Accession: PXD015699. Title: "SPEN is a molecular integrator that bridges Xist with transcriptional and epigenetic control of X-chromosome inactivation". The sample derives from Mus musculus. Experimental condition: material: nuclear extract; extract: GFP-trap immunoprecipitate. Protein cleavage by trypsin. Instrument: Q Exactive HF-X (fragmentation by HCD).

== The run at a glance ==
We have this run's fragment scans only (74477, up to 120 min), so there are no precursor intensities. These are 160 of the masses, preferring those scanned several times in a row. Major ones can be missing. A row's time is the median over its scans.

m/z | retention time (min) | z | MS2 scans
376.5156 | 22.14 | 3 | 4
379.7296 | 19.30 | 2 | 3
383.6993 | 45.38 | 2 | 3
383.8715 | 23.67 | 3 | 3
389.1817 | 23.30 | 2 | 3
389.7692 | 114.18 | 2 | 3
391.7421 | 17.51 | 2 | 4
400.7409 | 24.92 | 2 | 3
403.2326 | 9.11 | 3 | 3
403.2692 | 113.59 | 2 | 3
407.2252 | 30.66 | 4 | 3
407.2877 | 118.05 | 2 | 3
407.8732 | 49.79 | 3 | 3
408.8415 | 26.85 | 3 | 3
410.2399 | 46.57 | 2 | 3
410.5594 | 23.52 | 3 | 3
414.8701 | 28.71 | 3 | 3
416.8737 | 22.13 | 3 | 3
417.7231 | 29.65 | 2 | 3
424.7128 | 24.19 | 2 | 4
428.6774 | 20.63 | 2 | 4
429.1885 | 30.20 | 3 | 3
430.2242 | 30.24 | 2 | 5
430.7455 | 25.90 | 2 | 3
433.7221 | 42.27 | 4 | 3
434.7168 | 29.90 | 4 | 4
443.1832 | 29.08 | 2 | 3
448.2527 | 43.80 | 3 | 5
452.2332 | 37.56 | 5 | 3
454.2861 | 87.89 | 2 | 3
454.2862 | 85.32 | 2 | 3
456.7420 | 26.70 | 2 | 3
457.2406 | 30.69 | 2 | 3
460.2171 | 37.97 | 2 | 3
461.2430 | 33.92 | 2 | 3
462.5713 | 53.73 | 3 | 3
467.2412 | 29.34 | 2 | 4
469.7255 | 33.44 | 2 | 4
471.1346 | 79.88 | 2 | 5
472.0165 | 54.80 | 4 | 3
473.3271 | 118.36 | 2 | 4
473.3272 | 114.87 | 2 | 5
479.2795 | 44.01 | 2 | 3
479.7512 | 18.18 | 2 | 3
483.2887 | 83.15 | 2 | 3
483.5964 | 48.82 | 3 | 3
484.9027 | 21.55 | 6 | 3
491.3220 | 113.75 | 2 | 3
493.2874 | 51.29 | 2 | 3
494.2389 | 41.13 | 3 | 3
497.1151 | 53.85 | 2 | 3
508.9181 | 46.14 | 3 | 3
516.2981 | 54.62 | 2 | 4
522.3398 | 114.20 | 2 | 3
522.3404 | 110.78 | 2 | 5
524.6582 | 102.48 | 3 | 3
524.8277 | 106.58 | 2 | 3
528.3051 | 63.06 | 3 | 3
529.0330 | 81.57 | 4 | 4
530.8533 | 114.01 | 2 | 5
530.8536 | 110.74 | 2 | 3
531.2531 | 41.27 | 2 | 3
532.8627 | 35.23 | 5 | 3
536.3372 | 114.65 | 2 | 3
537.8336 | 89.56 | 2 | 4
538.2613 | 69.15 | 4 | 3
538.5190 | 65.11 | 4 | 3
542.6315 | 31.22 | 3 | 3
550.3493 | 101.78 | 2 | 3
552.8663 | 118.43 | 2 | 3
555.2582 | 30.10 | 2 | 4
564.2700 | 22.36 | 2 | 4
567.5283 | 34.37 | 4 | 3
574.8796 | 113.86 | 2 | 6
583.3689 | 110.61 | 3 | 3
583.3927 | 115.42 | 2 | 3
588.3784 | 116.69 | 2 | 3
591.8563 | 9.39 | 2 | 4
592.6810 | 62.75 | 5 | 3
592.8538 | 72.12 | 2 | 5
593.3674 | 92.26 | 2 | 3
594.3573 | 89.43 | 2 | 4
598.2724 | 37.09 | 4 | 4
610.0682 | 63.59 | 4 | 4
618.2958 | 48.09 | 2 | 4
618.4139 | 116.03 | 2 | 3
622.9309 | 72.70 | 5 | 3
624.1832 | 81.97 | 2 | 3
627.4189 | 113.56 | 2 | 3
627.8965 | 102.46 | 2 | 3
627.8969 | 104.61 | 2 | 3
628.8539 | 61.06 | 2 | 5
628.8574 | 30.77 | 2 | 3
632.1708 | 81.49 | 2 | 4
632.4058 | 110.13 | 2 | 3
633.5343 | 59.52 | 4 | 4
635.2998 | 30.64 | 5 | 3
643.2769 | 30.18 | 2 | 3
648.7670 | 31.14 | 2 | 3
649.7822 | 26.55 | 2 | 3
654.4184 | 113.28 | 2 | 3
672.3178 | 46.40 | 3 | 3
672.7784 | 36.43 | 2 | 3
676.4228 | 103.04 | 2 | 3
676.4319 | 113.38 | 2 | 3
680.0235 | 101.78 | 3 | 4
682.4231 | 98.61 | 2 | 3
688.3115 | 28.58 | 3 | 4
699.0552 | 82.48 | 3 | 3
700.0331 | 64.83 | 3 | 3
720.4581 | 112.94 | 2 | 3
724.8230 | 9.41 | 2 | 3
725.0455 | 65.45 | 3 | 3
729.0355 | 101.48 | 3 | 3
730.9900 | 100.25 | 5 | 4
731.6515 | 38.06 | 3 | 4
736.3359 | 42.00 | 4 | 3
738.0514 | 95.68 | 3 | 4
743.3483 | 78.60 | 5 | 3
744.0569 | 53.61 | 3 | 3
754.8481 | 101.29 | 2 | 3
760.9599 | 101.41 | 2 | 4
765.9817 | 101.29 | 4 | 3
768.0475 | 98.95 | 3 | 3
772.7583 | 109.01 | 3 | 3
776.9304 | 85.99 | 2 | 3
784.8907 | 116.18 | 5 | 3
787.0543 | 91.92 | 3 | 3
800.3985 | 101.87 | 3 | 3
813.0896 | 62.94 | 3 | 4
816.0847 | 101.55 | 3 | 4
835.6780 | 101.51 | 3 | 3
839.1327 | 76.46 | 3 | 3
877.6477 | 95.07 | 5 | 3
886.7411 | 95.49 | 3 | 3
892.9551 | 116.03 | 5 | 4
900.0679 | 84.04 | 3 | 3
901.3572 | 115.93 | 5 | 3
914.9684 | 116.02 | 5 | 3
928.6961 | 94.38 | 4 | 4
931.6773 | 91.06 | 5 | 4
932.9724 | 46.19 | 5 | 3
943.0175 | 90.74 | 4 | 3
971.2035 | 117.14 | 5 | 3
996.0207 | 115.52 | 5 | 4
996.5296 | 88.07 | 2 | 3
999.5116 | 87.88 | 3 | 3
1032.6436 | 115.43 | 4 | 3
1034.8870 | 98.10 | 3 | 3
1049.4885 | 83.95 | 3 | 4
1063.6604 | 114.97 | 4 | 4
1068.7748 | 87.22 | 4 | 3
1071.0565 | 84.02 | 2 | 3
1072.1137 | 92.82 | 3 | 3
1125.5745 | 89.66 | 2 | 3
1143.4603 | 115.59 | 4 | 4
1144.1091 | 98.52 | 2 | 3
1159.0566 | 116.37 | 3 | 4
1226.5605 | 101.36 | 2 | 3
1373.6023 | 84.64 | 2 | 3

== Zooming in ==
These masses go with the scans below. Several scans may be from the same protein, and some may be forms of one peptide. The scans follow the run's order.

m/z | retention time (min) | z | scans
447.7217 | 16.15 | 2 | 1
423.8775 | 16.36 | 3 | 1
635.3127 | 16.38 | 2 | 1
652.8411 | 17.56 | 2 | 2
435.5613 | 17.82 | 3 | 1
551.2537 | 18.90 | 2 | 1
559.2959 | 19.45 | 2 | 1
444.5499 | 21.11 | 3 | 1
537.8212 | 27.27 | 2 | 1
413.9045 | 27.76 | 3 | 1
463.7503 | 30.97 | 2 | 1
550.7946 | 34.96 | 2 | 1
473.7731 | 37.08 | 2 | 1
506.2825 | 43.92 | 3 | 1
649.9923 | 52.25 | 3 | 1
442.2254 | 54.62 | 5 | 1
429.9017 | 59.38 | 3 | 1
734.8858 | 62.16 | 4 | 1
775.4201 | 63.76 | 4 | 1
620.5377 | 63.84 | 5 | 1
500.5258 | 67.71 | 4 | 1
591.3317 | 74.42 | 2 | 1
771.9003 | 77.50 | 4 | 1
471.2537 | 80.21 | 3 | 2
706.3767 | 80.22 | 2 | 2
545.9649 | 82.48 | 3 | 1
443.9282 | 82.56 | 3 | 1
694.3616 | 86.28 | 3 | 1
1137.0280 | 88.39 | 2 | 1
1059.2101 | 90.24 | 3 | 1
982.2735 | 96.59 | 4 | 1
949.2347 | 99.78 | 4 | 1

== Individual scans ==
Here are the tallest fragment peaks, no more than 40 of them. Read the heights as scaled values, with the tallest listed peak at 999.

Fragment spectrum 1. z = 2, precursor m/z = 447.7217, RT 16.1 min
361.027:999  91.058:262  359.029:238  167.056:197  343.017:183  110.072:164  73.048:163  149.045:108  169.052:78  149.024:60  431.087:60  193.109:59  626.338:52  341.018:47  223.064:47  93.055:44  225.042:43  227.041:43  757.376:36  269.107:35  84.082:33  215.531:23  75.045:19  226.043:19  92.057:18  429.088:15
Annotation:
y5: 626.338
y6 +M: 757.376
b2 +HM: 269.107
Imm-H: 110.072
Leading candidate: HMNVTHR [strong]

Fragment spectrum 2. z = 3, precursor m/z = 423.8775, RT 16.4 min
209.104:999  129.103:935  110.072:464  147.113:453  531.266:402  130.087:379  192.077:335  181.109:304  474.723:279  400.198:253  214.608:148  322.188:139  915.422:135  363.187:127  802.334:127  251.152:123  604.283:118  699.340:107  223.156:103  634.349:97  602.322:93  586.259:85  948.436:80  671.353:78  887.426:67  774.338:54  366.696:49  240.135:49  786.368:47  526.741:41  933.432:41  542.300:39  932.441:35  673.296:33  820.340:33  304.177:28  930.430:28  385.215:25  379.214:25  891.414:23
Annotation:
y1 +K: 147.113
y3 +SE: 363.187
y8: 891.414
y9 +G: 948.436
y9(2+): 474.723
y10(2+) +L: 531.266
y11(3+) +H: 400.198
b2 +AH: 209.104
b3 +L: 322.188
y1-H2O: 129.103
y1-NH3: 130.087
y9-H2O: 930.430
b3-H2O: 304.177
a2: 181.109
internal HL-CO: 223.156
internal HL: 251.152
Imm-H: 110.072
Leading candidate: AHLGAERGDSEK [strong]

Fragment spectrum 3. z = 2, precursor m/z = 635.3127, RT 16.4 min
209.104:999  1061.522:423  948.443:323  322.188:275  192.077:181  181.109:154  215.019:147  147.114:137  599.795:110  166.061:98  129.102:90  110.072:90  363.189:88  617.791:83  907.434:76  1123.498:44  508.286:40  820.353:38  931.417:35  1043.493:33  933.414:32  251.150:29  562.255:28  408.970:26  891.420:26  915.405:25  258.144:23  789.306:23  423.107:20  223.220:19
Same neutral mass as scan 2, at another charge and at about the same time. Shared peaks include that scan's b2, b3, y1, y3, y8 and y9.
Annotation:
y1 +K: 147.114
y3 +SE: 363.189
y8: 891.420
y9 +G: 948.443
y10 +L: 1061.522
y11(2+) +H: 599.795
b2 +AH: 209.104
b3 +L: 322.188
b9: 907.434
b11 +SE: 1123.498
b11(2+): 562.255
y1-H2O: 129.102
y2-H2O: 258.144
y9-NH3: 931.417
a2: 181.109
internal HL: 251.150
Imm-H: 110.072
Leading candidate: AHLGAERGDSEK [very strong]

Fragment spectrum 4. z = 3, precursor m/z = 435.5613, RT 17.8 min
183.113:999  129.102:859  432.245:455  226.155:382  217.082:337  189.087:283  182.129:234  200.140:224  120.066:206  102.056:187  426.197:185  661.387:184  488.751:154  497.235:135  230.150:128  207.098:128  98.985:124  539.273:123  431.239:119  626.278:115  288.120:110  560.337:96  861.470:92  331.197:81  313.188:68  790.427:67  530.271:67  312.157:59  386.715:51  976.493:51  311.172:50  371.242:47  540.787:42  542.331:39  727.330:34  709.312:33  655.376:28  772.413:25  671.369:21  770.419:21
Annotation:
y1 +T: 120.066
y2 +S: 207.098
y4 +PK: 432.245
y5 +K: 560.337
y6 +T: 661.387
y6(2+): 331.197
y7 +E: 790.427
y8 +A: 861.470
y8(2+): 431.239
y9 +D: 976.493
y9(2+): 488.751
y10(2+) +T: 539.273
y1-H2O: 102.056
y2-H2O: 189.087
y5-H2O: 542.331
y7-H2O: 772.413
y7-H2O(2+): 386.715
y10-H2O(2+): 530.271
b3-H2O: 311.172
b3-NH3: 312.157
b4-H2O: 426.197
b5-H2O: 497.235
b6-H2O: 626.278
b7-H2O: 727.330
b10-H2O(2+): 540.787
a2: 200.140
internal TD: 217.082
internal KP: 226.155
internal TK: 230.150
internal TDA: 288.120
internal PKS: 313.188
Leading candidate: QVTDAETKPKST [very strong]

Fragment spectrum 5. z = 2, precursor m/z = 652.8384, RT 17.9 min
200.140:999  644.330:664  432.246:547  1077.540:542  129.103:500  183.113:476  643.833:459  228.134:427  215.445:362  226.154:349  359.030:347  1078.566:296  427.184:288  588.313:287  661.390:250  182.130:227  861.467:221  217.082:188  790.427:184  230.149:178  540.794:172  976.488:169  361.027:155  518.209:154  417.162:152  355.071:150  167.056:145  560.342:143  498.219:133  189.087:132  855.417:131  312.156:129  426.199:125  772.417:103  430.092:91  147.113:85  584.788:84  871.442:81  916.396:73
Same neutral mass as scan 4, in a different charge state and at about the same time. Shared peaks include that scan's y4, y5, y6, y7, y8 and y9.
Annotation:
y4: 432.246
y5 +K: 560.342
y6 +T: 661.390
y7 +E: 790.427
y8 +A: 861.467
y9 +D: 976.488
y10 +T: 1077.540
b2 +QV: 228.134
y2-H2O: 189.087
y7-H2O: 772.417
b3-NH3: 312.156
b4-H2O: 426.199
b4-NH3: 427.184
b5-NH3: 498.219
b8-H2O: 855.417
b10-H2O(2+): 540.794
b11-NH3(2+): 584.788
a2: 200.140
precursor-H2O(2+): 643.833
precursor-NH3(2+): 644.330
internal TD: 217.082
internal KP: 226.154
internal TK: 230.149
internal TDAE: 417.162
Leading candidate: QVTDAETKPKST [very strong]

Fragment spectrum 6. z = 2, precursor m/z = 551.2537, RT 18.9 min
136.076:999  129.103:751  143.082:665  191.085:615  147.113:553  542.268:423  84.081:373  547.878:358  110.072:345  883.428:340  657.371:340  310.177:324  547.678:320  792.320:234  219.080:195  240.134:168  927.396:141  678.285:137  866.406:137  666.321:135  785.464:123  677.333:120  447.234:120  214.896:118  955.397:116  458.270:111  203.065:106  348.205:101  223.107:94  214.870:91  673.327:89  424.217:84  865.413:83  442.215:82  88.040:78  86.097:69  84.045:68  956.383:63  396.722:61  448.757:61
Annotation:
y1 +K: 147.113
y2 +Y: 310.177
y3 +N: 424.217
y7: 883.428
y7(2+): 442.215
b2 +SM: 219.080
b6: 678.285
b8 +NY: 955.397
y1-H2O: 129.103
y5-H2O: 677.333
y7-H2O: 865.413
y7-NH3: 866.406
a2: 191.085
a8: 927.396
Imm-K-NH3: 84.081
Imm-D: 88.040
Imm-Y: 136.076
Leading candidate: SMTSRDNYK [very strong]

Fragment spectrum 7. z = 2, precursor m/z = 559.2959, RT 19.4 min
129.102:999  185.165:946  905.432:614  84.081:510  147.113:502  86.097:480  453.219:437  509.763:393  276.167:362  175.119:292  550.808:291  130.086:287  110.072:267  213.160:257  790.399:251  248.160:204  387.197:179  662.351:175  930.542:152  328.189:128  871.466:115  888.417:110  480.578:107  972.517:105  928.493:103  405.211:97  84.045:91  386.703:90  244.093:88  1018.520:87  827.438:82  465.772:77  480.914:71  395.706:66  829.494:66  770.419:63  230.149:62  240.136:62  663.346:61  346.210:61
Annotation:
y1 +R: 175.119
y2 +T: 276.167
y3 +E: 405.211
y5 +EK: 662.351
y6 +Q: 790.399
y6(2+): 395.706
y7 +D: 905.432
y7(2+): 453.219
y8 +L: 1018.520
y8(2+): 509.763
b2 +VL: 213.160
b3 +D: 328.189
y3-H2O: 387.197
y6-H2O(2+): 386.703
y7-NH3: 888.417
a2: 185.165
internal DQ: 244.093
Imm-E-H2O: 84.045
Imm-K-NH3: 84.081
Imm-L/I: 86.097
Leading candidate: VLDQEKETR [very strong]
Probably mixed in: TSTGRPLGTTK, charge 2, m/z 559.81; its peaks: y1 147.113, y2 248.160, b8 770.419, y8 829.494, b9 871.466, y9 930.542, b10 972.517

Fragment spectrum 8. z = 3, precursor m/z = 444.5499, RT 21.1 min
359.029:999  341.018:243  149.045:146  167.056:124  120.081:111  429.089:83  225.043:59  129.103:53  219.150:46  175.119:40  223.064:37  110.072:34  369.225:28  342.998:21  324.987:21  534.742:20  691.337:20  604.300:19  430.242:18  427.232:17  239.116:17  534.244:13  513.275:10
Annotation:
y1 +R: 175.119
y4 +PGT: 430.242
y6 +SS: 604.300
y7 +S: 691.337
y10-H2O(2+): 534.244
y10-NH3(2+): 534.742
a2: 219.150
Imm-H: 110.072
Imm-F: 120.081
Leading candidate: FVQEHSSSPGTR [strong]

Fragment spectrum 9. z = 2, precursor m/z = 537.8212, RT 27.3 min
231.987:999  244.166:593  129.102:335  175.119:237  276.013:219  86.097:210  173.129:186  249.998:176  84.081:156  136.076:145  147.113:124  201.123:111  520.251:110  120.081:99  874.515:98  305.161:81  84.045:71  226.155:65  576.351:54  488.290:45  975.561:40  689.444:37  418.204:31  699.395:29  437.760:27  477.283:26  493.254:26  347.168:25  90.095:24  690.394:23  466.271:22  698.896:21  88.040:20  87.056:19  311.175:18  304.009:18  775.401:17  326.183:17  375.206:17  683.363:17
Annotation:
y1 +K: 147.113
y4 +AMK: 477.283
y5 +V: 576.351
y6 +I: 689.444
y8 +GQ: 874.515
y8(2+): 437.760
y9 +T: 975.561
y9(2+): 488.290
b2 +VT: 201.123
y1-H2O: 129.102
a2: 173.129
Imm-Q-NH3: 84.045
Imm-K-NH3: 84.081
Imm-L/I: 86.097
Leading candidate: VTGQIVAMKK [very strong]

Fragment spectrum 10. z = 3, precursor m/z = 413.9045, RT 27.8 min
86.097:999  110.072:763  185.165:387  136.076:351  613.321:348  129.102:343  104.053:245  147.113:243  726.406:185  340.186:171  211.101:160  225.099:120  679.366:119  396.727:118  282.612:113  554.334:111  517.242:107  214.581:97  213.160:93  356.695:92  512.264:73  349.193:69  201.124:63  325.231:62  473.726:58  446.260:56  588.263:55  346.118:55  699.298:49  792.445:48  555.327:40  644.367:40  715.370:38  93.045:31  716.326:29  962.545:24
Annotation:
y1 +K: 147.113
y3 +AM: 349.193
b6: 679.366
b6(2+): 340.186
b7 +I: 792.445
b7(2+): 396.727
b8(2+) +V: 446.260
b9 +A: 962.545
y1-H2O: 129.102
internal IV-CO: 185.165
internal VT: 201.124
internal IV: 213.160
Imm-L/I: 86.097
Imm-M: 104.053
Imm-H: 110.072
Leading candidate: HRVTGQIVAMK [very strong]

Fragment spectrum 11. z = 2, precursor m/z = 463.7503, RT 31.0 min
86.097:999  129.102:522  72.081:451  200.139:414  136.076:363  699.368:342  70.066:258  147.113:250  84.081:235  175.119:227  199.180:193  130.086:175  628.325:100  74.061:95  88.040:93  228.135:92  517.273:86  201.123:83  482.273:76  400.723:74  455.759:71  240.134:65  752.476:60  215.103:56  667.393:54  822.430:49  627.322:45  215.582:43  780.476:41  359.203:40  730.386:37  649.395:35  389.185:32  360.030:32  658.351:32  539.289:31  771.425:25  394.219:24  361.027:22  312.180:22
Annotation: -
Leading candidate: unassigned

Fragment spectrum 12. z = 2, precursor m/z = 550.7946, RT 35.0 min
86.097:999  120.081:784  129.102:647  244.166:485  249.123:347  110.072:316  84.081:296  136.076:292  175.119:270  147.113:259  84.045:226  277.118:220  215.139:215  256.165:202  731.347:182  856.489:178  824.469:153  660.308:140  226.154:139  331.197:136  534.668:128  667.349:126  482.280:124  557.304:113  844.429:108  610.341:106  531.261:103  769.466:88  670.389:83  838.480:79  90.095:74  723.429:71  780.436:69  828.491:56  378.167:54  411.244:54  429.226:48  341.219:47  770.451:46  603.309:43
Annotation:
y4: 411.244
y5 +A: 482.280
y6 +Q: 610.341
y7 +L: 723.429
y8 +T: 824.469
b2 +FE: 277.118
b3 +T: 378.167
a2: 249.123
Imm-E-H2O: 84.045
Imm-L/I: 86.097
Imm-F: 120.081
Leading candidate: FETLQAQAGK[+8.0142] [moderate]

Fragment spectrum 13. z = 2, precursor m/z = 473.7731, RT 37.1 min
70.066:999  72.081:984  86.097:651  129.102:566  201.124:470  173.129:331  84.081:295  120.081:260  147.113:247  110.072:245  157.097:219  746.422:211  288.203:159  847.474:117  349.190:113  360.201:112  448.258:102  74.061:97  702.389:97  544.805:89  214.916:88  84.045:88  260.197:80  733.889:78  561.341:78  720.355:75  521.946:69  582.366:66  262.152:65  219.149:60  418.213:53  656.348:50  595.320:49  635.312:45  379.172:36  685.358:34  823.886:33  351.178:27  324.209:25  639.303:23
Relative to scan 9, the neutral mass is about 128.10 Da lighter. Shared peaks include scan 9's b2 and y1. Shifted by that mass: that scan's y4 to 349.190 (y3 here), y5 to 448.258 (y4 here), y6 to 561.341 (y5 here), y8 to 746.422 (y7 here), y9 to 847.474 (y8 here).
Annotation:
y1 +K: 147.113
y3 +AM: 349.190
y4 +V: 448.258
y5 +I: 561.341
y7 +GQ: 746.422
y8 +T: 847.474
b2 +VT: 201.124
y1-H2O: 129.102
a2: 173.129
Imm-V: 72.081
Imm-T: 74.061
Imm-Q-NH3: 84.045
Imm-K-NH3: 84.081
Imm-L/I: 86.097
Leading candidate: VTGQIVAMK [very strong]

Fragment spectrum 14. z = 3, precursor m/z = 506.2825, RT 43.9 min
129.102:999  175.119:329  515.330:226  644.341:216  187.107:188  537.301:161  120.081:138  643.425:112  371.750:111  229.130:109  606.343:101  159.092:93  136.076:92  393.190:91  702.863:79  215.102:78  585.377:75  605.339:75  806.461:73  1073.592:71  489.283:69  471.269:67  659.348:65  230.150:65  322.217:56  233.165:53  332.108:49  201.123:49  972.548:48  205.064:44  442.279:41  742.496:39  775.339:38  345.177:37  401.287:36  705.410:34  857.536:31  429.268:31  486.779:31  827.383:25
Annotation:
y1 +R: 175.119
y3 +II: 401.287
y4 +N: 515.330
y5 +K: 643.425
y5(2+): 322.217
y6 +V: 742.496
y6(2+): 371.750
y7(2+) +D: 429.268
y8 +D: 972.548
y8(2+): 486.779
y9 +T: 1073.592
y9(2+): 537.301
b2 +TK: 230.150
b3 +D: 345.177
internal TDD: 332.108
Leading candidate: TKDVTDDVKNIIR [very strong]

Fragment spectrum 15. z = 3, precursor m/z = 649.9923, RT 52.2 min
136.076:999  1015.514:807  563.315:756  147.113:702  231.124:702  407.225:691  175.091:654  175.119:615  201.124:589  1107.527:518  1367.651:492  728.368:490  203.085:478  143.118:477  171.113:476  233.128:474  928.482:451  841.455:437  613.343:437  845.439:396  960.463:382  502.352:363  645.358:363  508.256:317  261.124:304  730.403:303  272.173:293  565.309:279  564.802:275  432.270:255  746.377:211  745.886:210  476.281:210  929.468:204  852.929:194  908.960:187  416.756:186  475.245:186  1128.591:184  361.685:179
Annotation:
y1 +K: 147.113
y6: 730.403
y7 +D: 845.439
y8 +D: 960.463
y9 +F: 1107.527
y11 +PY: 1367.651
y15(2+): 908.960
b2 +MA: 203.085
b5-H2O: 563.315
a2: 175.091
Imm-Y: 136.076
Leading candidate: MALKHPYFDDLDNQIK [very strong]

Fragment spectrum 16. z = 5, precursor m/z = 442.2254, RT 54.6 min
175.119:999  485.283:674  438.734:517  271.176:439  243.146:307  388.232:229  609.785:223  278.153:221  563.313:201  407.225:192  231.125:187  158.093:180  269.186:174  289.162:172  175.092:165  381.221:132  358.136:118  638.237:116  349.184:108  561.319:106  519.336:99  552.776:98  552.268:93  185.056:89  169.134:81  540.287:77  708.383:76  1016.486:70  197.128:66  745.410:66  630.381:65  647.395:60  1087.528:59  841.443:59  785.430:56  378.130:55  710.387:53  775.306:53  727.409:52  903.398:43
Annotation:
y2 +KM: 278.153
y4 +IK: 519.336
y5 +Q: 647.395
y6(2+) +N: 381.221
y7(2+) +D: 438.734
b7: 841.443
b9(2+) +FD: 552.268
b10(2+) +D: 609.785
y9-NH3: 1087.528
b5-H2O: 563.313
a2: 175.092
internal DNQ: 358.136
internal FDD: 378.130
Leading candidate: MALKHPYFDDLDNQIKKM [strong]

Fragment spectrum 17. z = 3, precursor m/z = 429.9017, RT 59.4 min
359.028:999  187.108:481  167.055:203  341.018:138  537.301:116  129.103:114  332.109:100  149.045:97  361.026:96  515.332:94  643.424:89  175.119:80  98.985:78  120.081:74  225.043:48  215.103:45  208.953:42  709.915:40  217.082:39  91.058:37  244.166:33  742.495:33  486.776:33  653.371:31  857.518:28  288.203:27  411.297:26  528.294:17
Relative to scan 14, this peptide measures about 229.14 Da lighter. Recurring here: scan 14's y1, y4, y5, y6, y8(2+) and y9(2+).
Annotation:
y1 +R: 175.119
y2 +I: 288.203
y4 +NI: 515.332
y5 +K: 643.424
y6 +V: 742.495
y7 +D: 857.518
y8(2+) +D: 486.776
y9(2+) +T: 537.301
b2 +DV: 215.103
y9-H2O(2+): 528.294
a2: 187.108
internal TDD: 332.109
Leading candidate: DVTDDVKNIIR [very strong]

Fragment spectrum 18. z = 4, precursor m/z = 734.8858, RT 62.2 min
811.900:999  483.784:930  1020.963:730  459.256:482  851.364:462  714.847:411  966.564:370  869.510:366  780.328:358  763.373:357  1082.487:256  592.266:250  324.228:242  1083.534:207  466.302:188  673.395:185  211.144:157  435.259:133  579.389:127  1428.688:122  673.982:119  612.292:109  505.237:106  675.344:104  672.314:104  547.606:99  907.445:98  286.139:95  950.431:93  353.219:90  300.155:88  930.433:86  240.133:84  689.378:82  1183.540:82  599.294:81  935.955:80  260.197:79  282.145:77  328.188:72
Annotation:
y5: 459.256
y7 +TI: 673.395
y9 +PV: 869.510
y9(2+): 435.259
y10 +P: 966.564
y10(2+): 483.784
y7-H2O(2+): 328.188
internal PTT-H2O: 282.145
internal PTT: 300.155
Leading candidate: SAPTTLYLVHTDHAYQATPPVTIPGSAK [weak]

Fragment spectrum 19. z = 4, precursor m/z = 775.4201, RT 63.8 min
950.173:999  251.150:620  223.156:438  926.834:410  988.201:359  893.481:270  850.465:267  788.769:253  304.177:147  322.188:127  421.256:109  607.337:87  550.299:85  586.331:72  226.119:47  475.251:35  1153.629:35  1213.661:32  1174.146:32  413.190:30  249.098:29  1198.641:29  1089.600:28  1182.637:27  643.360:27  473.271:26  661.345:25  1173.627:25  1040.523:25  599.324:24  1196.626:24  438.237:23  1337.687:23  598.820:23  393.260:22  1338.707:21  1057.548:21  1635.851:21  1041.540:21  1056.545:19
Annotation:
y8(2+): 438.237
y12: 1213.661
y12(2+): 607.337
y22(2+): 1153.629
y24(3+) +WG: 850.465
y25(3+) +E: 893.481
y27(3+) +AV: 950.173
b2 +HL: 251.150
b3 +A: 322.188
b4 +V: 421.256
b5 +E: 550.299
y12-NH3: 1196.626
y12-NH3(2+): 598.820
y23-NH3(2+): 1173.627
b3-H2O: 304.177
a2: 223.156
a4: 393.260
internal PQ: 226.119
y12-NH3(2+)+i: 599.324
Leading candidate: HLAVEWGPQNIRVNSLAPGAISGTEGLRR [strong]

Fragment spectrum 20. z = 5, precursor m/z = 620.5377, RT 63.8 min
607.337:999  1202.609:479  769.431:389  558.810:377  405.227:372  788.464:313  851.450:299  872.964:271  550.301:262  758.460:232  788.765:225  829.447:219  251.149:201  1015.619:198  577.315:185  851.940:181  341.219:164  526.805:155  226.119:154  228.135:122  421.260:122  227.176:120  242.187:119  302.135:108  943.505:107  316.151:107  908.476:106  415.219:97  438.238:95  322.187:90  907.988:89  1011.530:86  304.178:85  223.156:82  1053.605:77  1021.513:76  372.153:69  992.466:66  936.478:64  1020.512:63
Same neutral mass as scan 19, at another charge and at about the same time. Recurring here: scan 19's b2, b3, b4, b5, y8(2+) and y12(2+).
Annotation:
y8(2+): 438.238
y11(2+) +GAI: 558.810
y12(2+) +P: 607.337
y12(3+): 405.227
y22(3+): 769.431
b2 +HL: 251.149
b3 +A: 322.187
b4 +V: 421.260
b5 +E: 550.301
b15(2+): 851.450
b16(2+) +L: 907.988
b17(2+) +A: 943.505
b3-H2O: 304.178
b19-H2O(2+): 1011.530
a2: 223.156
internal PQ: 226.119
internal NI: 228.135
Leading candidate: HLAVEWGPQNIRVNSLAPGAISGTEGLRR [strong]
Probably mixed in: LSDVLKPLTDAQVEAMK, charge 3, m/z 620.00; its peaks: b3 316.151, b4 415.219, y9 992.466, y11 1202.609

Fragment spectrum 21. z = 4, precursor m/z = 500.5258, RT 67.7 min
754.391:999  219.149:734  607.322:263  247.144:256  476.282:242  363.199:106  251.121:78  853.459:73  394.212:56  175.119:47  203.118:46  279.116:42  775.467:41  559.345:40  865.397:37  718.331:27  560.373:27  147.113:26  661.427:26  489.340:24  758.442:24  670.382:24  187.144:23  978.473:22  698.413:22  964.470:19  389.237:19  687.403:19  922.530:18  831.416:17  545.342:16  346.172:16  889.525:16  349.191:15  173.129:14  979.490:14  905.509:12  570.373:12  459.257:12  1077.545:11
Annotation:
y1 +K: 147.113
y4 +TLK: 489.340
y5 +A: 560.373
y6 +T: 661.427
y7 +N: 775.467
y8 +F: 922.530
b2 +VF: 247.144
b8: 964.470
b9 +I: 1077.545
y7-NH3: 758.442
y8-NH3: 905.509
a2: 219.149
Leading candidate: VFGVHYFNIFNTATLKK [very strong]

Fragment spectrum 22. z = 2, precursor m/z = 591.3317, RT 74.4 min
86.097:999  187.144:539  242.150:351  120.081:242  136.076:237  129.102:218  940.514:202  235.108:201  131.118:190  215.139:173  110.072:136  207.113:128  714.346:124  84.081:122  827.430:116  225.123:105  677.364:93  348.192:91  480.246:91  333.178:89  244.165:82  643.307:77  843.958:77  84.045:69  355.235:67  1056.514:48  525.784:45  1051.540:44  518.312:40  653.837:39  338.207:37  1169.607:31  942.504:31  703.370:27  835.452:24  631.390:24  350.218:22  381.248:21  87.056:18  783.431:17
Annotation:
y3 +GEK: 333.178
y4 +F: 480.246
y5 +Y: 643.307
y6 +A: 714.346
y7 +L: 827.430
y8 +L: 940.514
b2 +IQ: 242.150
b3 +L: 355.235
y1-H2O: 129.102
y9-NH3: 1051.540
y9-H2O(2+): 525.784
b2-NH3: 225.123
b3-NH3: 338.207
internal AY-CO: 207.113
internal AY: 235.108
internal LAY: 348.192
Imm-E-H2O: 84.045
Imm-K-NH3: 84.081
Imm-L/I: 86.097
Imm-F: 120.081
Imm-Y: 136.076
Leading candidate: IQLLAYFGEK [very strong]

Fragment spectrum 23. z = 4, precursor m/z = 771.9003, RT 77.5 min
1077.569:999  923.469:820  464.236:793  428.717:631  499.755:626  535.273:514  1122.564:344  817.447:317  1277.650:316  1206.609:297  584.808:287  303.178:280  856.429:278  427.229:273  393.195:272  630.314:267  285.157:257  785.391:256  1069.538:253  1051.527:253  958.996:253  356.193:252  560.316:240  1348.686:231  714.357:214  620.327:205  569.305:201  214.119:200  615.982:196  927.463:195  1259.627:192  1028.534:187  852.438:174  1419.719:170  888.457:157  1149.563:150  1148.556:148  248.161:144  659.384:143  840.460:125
Annotation:
y8: 817.447
y10 +PY: 1077.569
y11 +E: 1206.609
y12 +A: 1277.650
y13 +A: 1348.686
y14 +A: 1419.719
y18(2+): 852.438
y20(2+) +AA: 923.469
y20(3+): 615.982
y21(2+) +A: 958.996
b8: 714.357
b9 +A: 785.391
b9(2+): 393.195
b10 +A: 856.429
b10(2+): 428.717
b11 +A: 927.463
b11(2+): 464.236
b12(2+) +A: 499.755
b13 +A: 1069.538
b13(2+): 535.273
b14(2+) +V: 584.808
b15(2+) +A: 620.327
y12-H2O: 1259.627
b13-H2O: 1051.527
internal AAA: 214.119
internal AAAA: 285.157
Leading candidate: AGSREAAAAAAAAVAAAAAAAAAAEPYPASGTTKR [strong]

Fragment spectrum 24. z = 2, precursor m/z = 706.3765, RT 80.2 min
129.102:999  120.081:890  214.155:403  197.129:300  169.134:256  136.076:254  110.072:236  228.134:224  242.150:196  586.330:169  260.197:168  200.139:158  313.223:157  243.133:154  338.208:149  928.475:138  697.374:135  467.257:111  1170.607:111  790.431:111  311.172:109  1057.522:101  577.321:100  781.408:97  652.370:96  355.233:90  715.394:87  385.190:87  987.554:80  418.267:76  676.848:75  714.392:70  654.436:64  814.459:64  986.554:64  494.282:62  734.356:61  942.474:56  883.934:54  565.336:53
Annotation:
y2 +KL: 260.197
y4 +SA: 418.267
y5 +F: 565.336
y6 +S: 652.370
y7 +E: 781.408
y8 +F: 928.475
y9 +E: 1057.522
y10 +L: 1170.607
b2 +QL: 242.150
b3 +L: 355.233
y3-H2O: 313.223
b3-NH3: 338.208
a2: 214.155
precursor-H2O(2+): 697.374
internal AK: 200.139
internal LE: 243.133
Imm-F: 120.081
Leading candidate: QLLEFESFSAKL [very strong]
Probably mixed in: IGGIGTVPVGRVETGVLKPGMVVTFAPVNVTTEVK, charge 5, m/z 705.20; its peaks: b3 228.134, y5 577.321, y7 790.431, y9 986.554

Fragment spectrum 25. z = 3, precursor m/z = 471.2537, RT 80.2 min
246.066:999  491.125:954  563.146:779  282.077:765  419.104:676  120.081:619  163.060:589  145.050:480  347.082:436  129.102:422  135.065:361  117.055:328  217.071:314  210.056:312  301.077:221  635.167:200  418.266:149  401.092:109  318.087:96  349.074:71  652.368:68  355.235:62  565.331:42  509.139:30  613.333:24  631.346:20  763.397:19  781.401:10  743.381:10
Same neutral mass as scan 24, in a different charge state and at about the same time. Recurring here: scan 24's b3, y4, y5, y6 and y7.
Annotation:
y4: 418.266
y5 +F: 565.331
y6 +S: 652.368
y7 +E: 781.401
b3 +QLL: 355.235
b5 +EF: 631.346
y7-H2O: 763.397
b5-H2O: 613.333
Imm-F: 120.081
Leading candidate: QLLEFESFSAKL [strong]

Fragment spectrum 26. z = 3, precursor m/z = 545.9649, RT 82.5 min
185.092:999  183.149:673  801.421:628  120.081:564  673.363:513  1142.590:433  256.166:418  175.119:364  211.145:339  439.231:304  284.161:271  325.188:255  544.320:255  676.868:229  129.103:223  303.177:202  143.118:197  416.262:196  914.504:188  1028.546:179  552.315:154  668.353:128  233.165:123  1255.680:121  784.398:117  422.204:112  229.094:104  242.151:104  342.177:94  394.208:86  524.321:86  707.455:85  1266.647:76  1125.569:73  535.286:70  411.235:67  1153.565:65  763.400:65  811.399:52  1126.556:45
Annotation:
y1 +R: 175.119
y2 +Q: 303.177
y3 +L: 416.262
y4 +Q: 544.320
y5 +E: 673.363
y6 +Q: 801.421
y7 +L: 914.504
y8 +N: 1028.546
y9 +N: 1142.590
y10 +L: 1255.680
y11(2+) +P: 676.868
b2 +[+42.0106]-AA: 185.092
b3 +V: 284.161
y6-NH3: 784.398
y9-NH3: 1125.569
y11-NH3(2+): 668.353
a3: 256.166
internal PL-CO: 183.149
internal PL: 211.145
internal NN: 229.094
internal LQ: 242.151
internal PLN: 325.188
internal LNN: 342.177
internal PLNN: 439.231
internal PLNNL: 552.315
Leading candidate: [+42.0106]-AAVPLNNLQEQLQR [very strong]

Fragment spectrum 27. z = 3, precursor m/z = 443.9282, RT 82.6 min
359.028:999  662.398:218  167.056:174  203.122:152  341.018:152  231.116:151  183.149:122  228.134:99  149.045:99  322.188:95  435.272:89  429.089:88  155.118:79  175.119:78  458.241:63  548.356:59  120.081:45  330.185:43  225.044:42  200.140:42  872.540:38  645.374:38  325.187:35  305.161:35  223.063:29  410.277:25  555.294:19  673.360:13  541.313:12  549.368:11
Annotation:
y1 +R: 175.119
y2 +F: 322.188
y3 +I: 435.272
y4 +L: 548.356
y5 +N: 662.398
y7 +PI: 872.540
b2 +VM: 231.116
b3 +V: 330.185
b4 +Q: 458.241
b5 +P: 555.294
y2-NH3: 305.161
y5-NH3: 645.374
a2: 203.122
internal VQP: 325.187
Imm-F: 120.081
Leading candidate: VMVQPINLIFR [very strong]

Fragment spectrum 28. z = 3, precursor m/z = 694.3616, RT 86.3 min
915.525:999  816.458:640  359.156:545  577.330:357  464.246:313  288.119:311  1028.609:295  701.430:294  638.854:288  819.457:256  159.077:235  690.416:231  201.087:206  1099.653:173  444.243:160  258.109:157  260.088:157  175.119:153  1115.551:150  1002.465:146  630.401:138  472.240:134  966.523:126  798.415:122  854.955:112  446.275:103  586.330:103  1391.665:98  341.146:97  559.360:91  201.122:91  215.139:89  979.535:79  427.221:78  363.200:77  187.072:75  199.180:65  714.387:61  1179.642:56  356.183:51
Annotation:
y1 +R: 175.119
y3 +TS: 363.200
y4 +T: 464.246
y5 +I: 577.330
y6 +I: 690.416
y7 +E: 819.457
y8 +F: 966.523
y13(2+): 798.415
y14(2+) +L: 854.955
b3 +SGD: 260.088
b9: 1002.465
b10 +L: 1115.551
b12 +FE: 1391.665
Leading candidate: SGDLLMRDNLFEIITTSR [very strong]
Probably mixed in: TGEAIVDAALSALR, charge 2, m/z 693.88; its peaks: b2 159.077, b3 288.119, b4 359.156, y4 446.275, b5 472.240, y5 559.360, y7 701.430, y8 816.458, y9 915.525, y10 1028.609, y11 1099.653

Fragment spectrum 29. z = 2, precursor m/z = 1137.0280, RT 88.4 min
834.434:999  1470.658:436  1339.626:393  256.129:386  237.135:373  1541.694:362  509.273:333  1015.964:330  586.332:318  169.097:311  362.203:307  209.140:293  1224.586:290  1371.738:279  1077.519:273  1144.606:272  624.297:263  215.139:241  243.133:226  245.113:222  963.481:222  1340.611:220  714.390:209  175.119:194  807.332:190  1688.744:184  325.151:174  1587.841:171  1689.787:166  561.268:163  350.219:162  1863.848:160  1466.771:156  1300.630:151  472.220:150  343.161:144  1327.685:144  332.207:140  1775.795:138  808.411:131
Annotation:
y3 +SQK: 362.203
y4 +F: 509.273
y5 +D: 624.297
y7 +PL: 834.434
y8 +E: 963.481
y9 +N: 1077.519
y10 +F: 1224.586
y11 +D: 1339.626
y12 +M: 1470.658
y13 +A: 1541.694
y14 +F: 1688.744
y15 +S: 1775.795
y18(2+) +PAS: 1015.964
b2 +LE: 243.133
a2: 215.139
internal PA: 169.097
internal PAS: 256.129
internal PASS: 343.161
internal PASSFA: 561.268
Leading candidate: LEPASSFAMDFNEPLDFSQK [very strong]

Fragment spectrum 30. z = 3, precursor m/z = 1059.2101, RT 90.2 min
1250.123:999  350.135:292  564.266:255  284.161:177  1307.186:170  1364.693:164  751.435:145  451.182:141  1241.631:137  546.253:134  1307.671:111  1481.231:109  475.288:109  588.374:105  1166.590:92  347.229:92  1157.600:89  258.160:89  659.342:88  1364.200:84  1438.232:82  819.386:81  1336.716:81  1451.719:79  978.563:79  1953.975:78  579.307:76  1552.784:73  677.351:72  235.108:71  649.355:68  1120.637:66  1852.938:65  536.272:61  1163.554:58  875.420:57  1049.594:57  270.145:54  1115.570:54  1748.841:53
Annotation:
y3 +LSK: 347.229
y4 +Q: 475.288
y5 +L: 588.374
y6 +Y: 751.435
y8 +NI: 978.563
y9 +A: 1049.594
y10 +A: 1120.637
y12 +SE: 1336.716
y13 +D: 1451.719
y14 +T: 1552.784
y17 +GDK: 1852.938
y18 +T: 1953.975
y20(2+) +YL: 1115.570
y23(2+) +PAT: 1250.123
y25(2+) +DI: 1364.200
y27(2+) +SF: 1481.231
b5: 564.266
b6 +I: 677.351
y23-NH3(2+): 1241.631
b3-H2O: 284.161
b5-H2O: 546.253
b6-H2O: 659.342
a5: 536.272
a6: 649.355
internal SF: 235.108
internal PAT: 270.145
internal SFD: 350.135
internal TSFD: 451.182
y25(2+)+i: 1364.693
Leading candidate: LTSFDIPATYLTGDKTDSEAANIYLQLSK [very strong]

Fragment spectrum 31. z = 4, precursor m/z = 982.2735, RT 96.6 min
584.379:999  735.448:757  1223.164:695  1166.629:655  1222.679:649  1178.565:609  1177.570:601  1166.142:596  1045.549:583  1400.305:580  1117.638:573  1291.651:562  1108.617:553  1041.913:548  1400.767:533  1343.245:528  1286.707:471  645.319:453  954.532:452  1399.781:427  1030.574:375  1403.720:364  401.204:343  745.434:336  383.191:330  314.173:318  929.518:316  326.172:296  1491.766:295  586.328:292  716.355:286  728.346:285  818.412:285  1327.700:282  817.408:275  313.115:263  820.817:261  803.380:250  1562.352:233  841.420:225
Annotation:
y5: 584.379
y18(2+): 1030.574
y20(2+) +GV: 1108.617
y21(2+) +D: 1166.142
y22(2+) +I: 1222.679
y23(2+) +Q: 1286.707
y24(2+) +L: 1343.245
y25(2+) +L: 1399.781
y28(2+) +PEV: 1562.352
y28(3+): 1041.913
b3 +LAE: 314.173
b4 +S: 401.204
b8: 803.380
b24(2+): 1291.651
b4-H2O: 383.191
internal PEV: 326.172
Leading candidate: LAESLSSDPEVLLQIDGVTEDKLEKYGAEVIPVLQK [strong]

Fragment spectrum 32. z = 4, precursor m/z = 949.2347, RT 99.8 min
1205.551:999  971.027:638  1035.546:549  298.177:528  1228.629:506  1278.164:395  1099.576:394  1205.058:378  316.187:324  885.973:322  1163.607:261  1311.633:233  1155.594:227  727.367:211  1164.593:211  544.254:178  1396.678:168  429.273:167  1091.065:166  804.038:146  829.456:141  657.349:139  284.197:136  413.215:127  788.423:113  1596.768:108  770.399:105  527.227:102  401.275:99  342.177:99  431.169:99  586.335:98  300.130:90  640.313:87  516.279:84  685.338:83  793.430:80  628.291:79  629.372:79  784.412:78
Annotation:
y5: 516.279
y14(2+): 793.430
y16(2+) +NA: 885.973
y18(2+) +GL: 971.027
y19(2+) +E: 1035.546
y20(2+) +Q: 1099.576
y21(2+) +Q: 1163.607
b3 +INN: 342.177
b4 +A: 413.215
b5 +M: 544.254
b14: 1596.768
y3-NH3: 298.177
y20-NH3(2+): 1091.065
b5-NH3: 527.227
b6-NH3: 640.313
internal NNA: 300.130
internal NNAM: 431.169
Leading candidate: INNAMIFSSYVVEQQEGLNAESQTLREILNSAPK [strong]

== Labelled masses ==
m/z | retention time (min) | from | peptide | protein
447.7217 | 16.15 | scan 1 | HMNVTHR | Znf652
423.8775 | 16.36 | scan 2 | AHLGAERGDSEK | Blm
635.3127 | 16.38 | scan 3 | AHLGAERGDSEK | Blm
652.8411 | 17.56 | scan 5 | QVTDAETKPKST | Bub3
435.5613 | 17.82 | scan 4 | QVTDAETKPKST | Bub3
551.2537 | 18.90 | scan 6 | SMTSRDNYK | Alkbh5
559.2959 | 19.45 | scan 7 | VLDQEKETR | Znf704
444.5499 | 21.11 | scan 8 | FVQEHSSSPGTR | Blm
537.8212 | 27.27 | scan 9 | VTGQIVAMKK | Cdk1
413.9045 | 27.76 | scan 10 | HRVTGQIVAMK | Cdk1
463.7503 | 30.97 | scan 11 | not assigned | -
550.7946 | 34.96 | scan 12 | FETLQAQAGK[+8.0142] (uncertain) | -
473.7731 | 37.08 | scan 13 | VTGQIVAMK | Cdk1
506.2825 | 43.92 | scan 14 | TKDVTDDVKNIIR | Blm
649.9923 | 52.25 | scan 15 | MALKHPYFDDLDNQIK | Cdk1
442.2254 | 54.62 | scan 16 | MALKHPYFDDLDNQIKKM | Cdk1
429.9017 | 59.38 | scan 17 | DVTDDVKNIIR | Blm
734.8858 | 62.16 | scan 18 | SAPTTLYLVHTDHAYQATPPVTIPGSAK (uncertain) | Znf704, if the peptide is right
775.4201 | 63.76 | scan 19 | HLAVEWGPQNIRVNSLAPGAISGTEGLRR | Decr2
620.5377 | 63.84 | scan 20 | HLAVEWGPQNIRVNSLAPGAISGTEGLRR | Decr2
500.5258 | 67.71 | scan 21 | VFGVHYFNIFNTATLKK | Blm
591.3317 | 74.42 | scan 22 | IQLLAYFGEK | Blm
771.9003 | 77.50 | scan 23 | AGSREAAAAAAAAVAAAAAAAAAAEPYPASGTTKR | Alkbh5
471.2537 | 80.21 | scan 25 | QLLEFESFSAKL | Decr2
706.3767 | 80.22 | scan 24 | QLLEFESFSAKL | Decr2
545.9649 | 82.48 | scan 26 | [+42.0106]-AAVPLNNLQEQLQR | Blm
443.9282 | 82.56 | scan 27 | VMVQPINLIFR | Snrpe
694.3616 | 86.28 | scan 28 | SGDLLMRDNLFEIITTSR | Plekha2
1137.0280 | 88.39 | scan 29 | LEPASSFAMDFNEPLDFSQK | Rreb1
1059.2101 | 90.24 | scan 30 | LTSFDIPATYLTGDKTDSEAANIYLQLSK | Blm
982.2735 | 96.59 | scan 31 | LAESLSSDPEVLLQIDGVTEDKLEKYGAEVIPVLQK | Blm
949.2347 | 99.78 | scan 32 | INNAMIFSSYVVEQQEGLNAESQTLREILNSAPK | Znf462

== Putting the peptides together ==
- Scans 2, 3, 8, 14, 17, 21, 22, 26, 30 and 31: 9 peptides of RecQ-like DNA helicase BLM (Blm, O88700). These scans cover residues 2-15, 265-276, 735-763, 1047-1056, 1082-1106 and 1237-1289 of its 1416 residues.
- Scans 6 and 23: 2 peptides of RNA demethylase ALKBH5 (Alkbh5, Q3TSG4). These scans cover residues 16-59 of its 395 residues.
- Scans 9, 10, 13, 15 and 16: 5 peptides of Cyclin-dependent kinase 1 (Cdk1, P11440). These scans cover residues 23-34 and 280-297 of its 297 residues.
- Scans 19, 20, 24 and 25: 2 peptides of Peroxisomal 2,4-dienoyl-CoA reductase [(3E)-enoyl-CoA-producing] (Decr2, Q9WV68). These scans cover residues 191-219 and 281-292 of its 292 residues.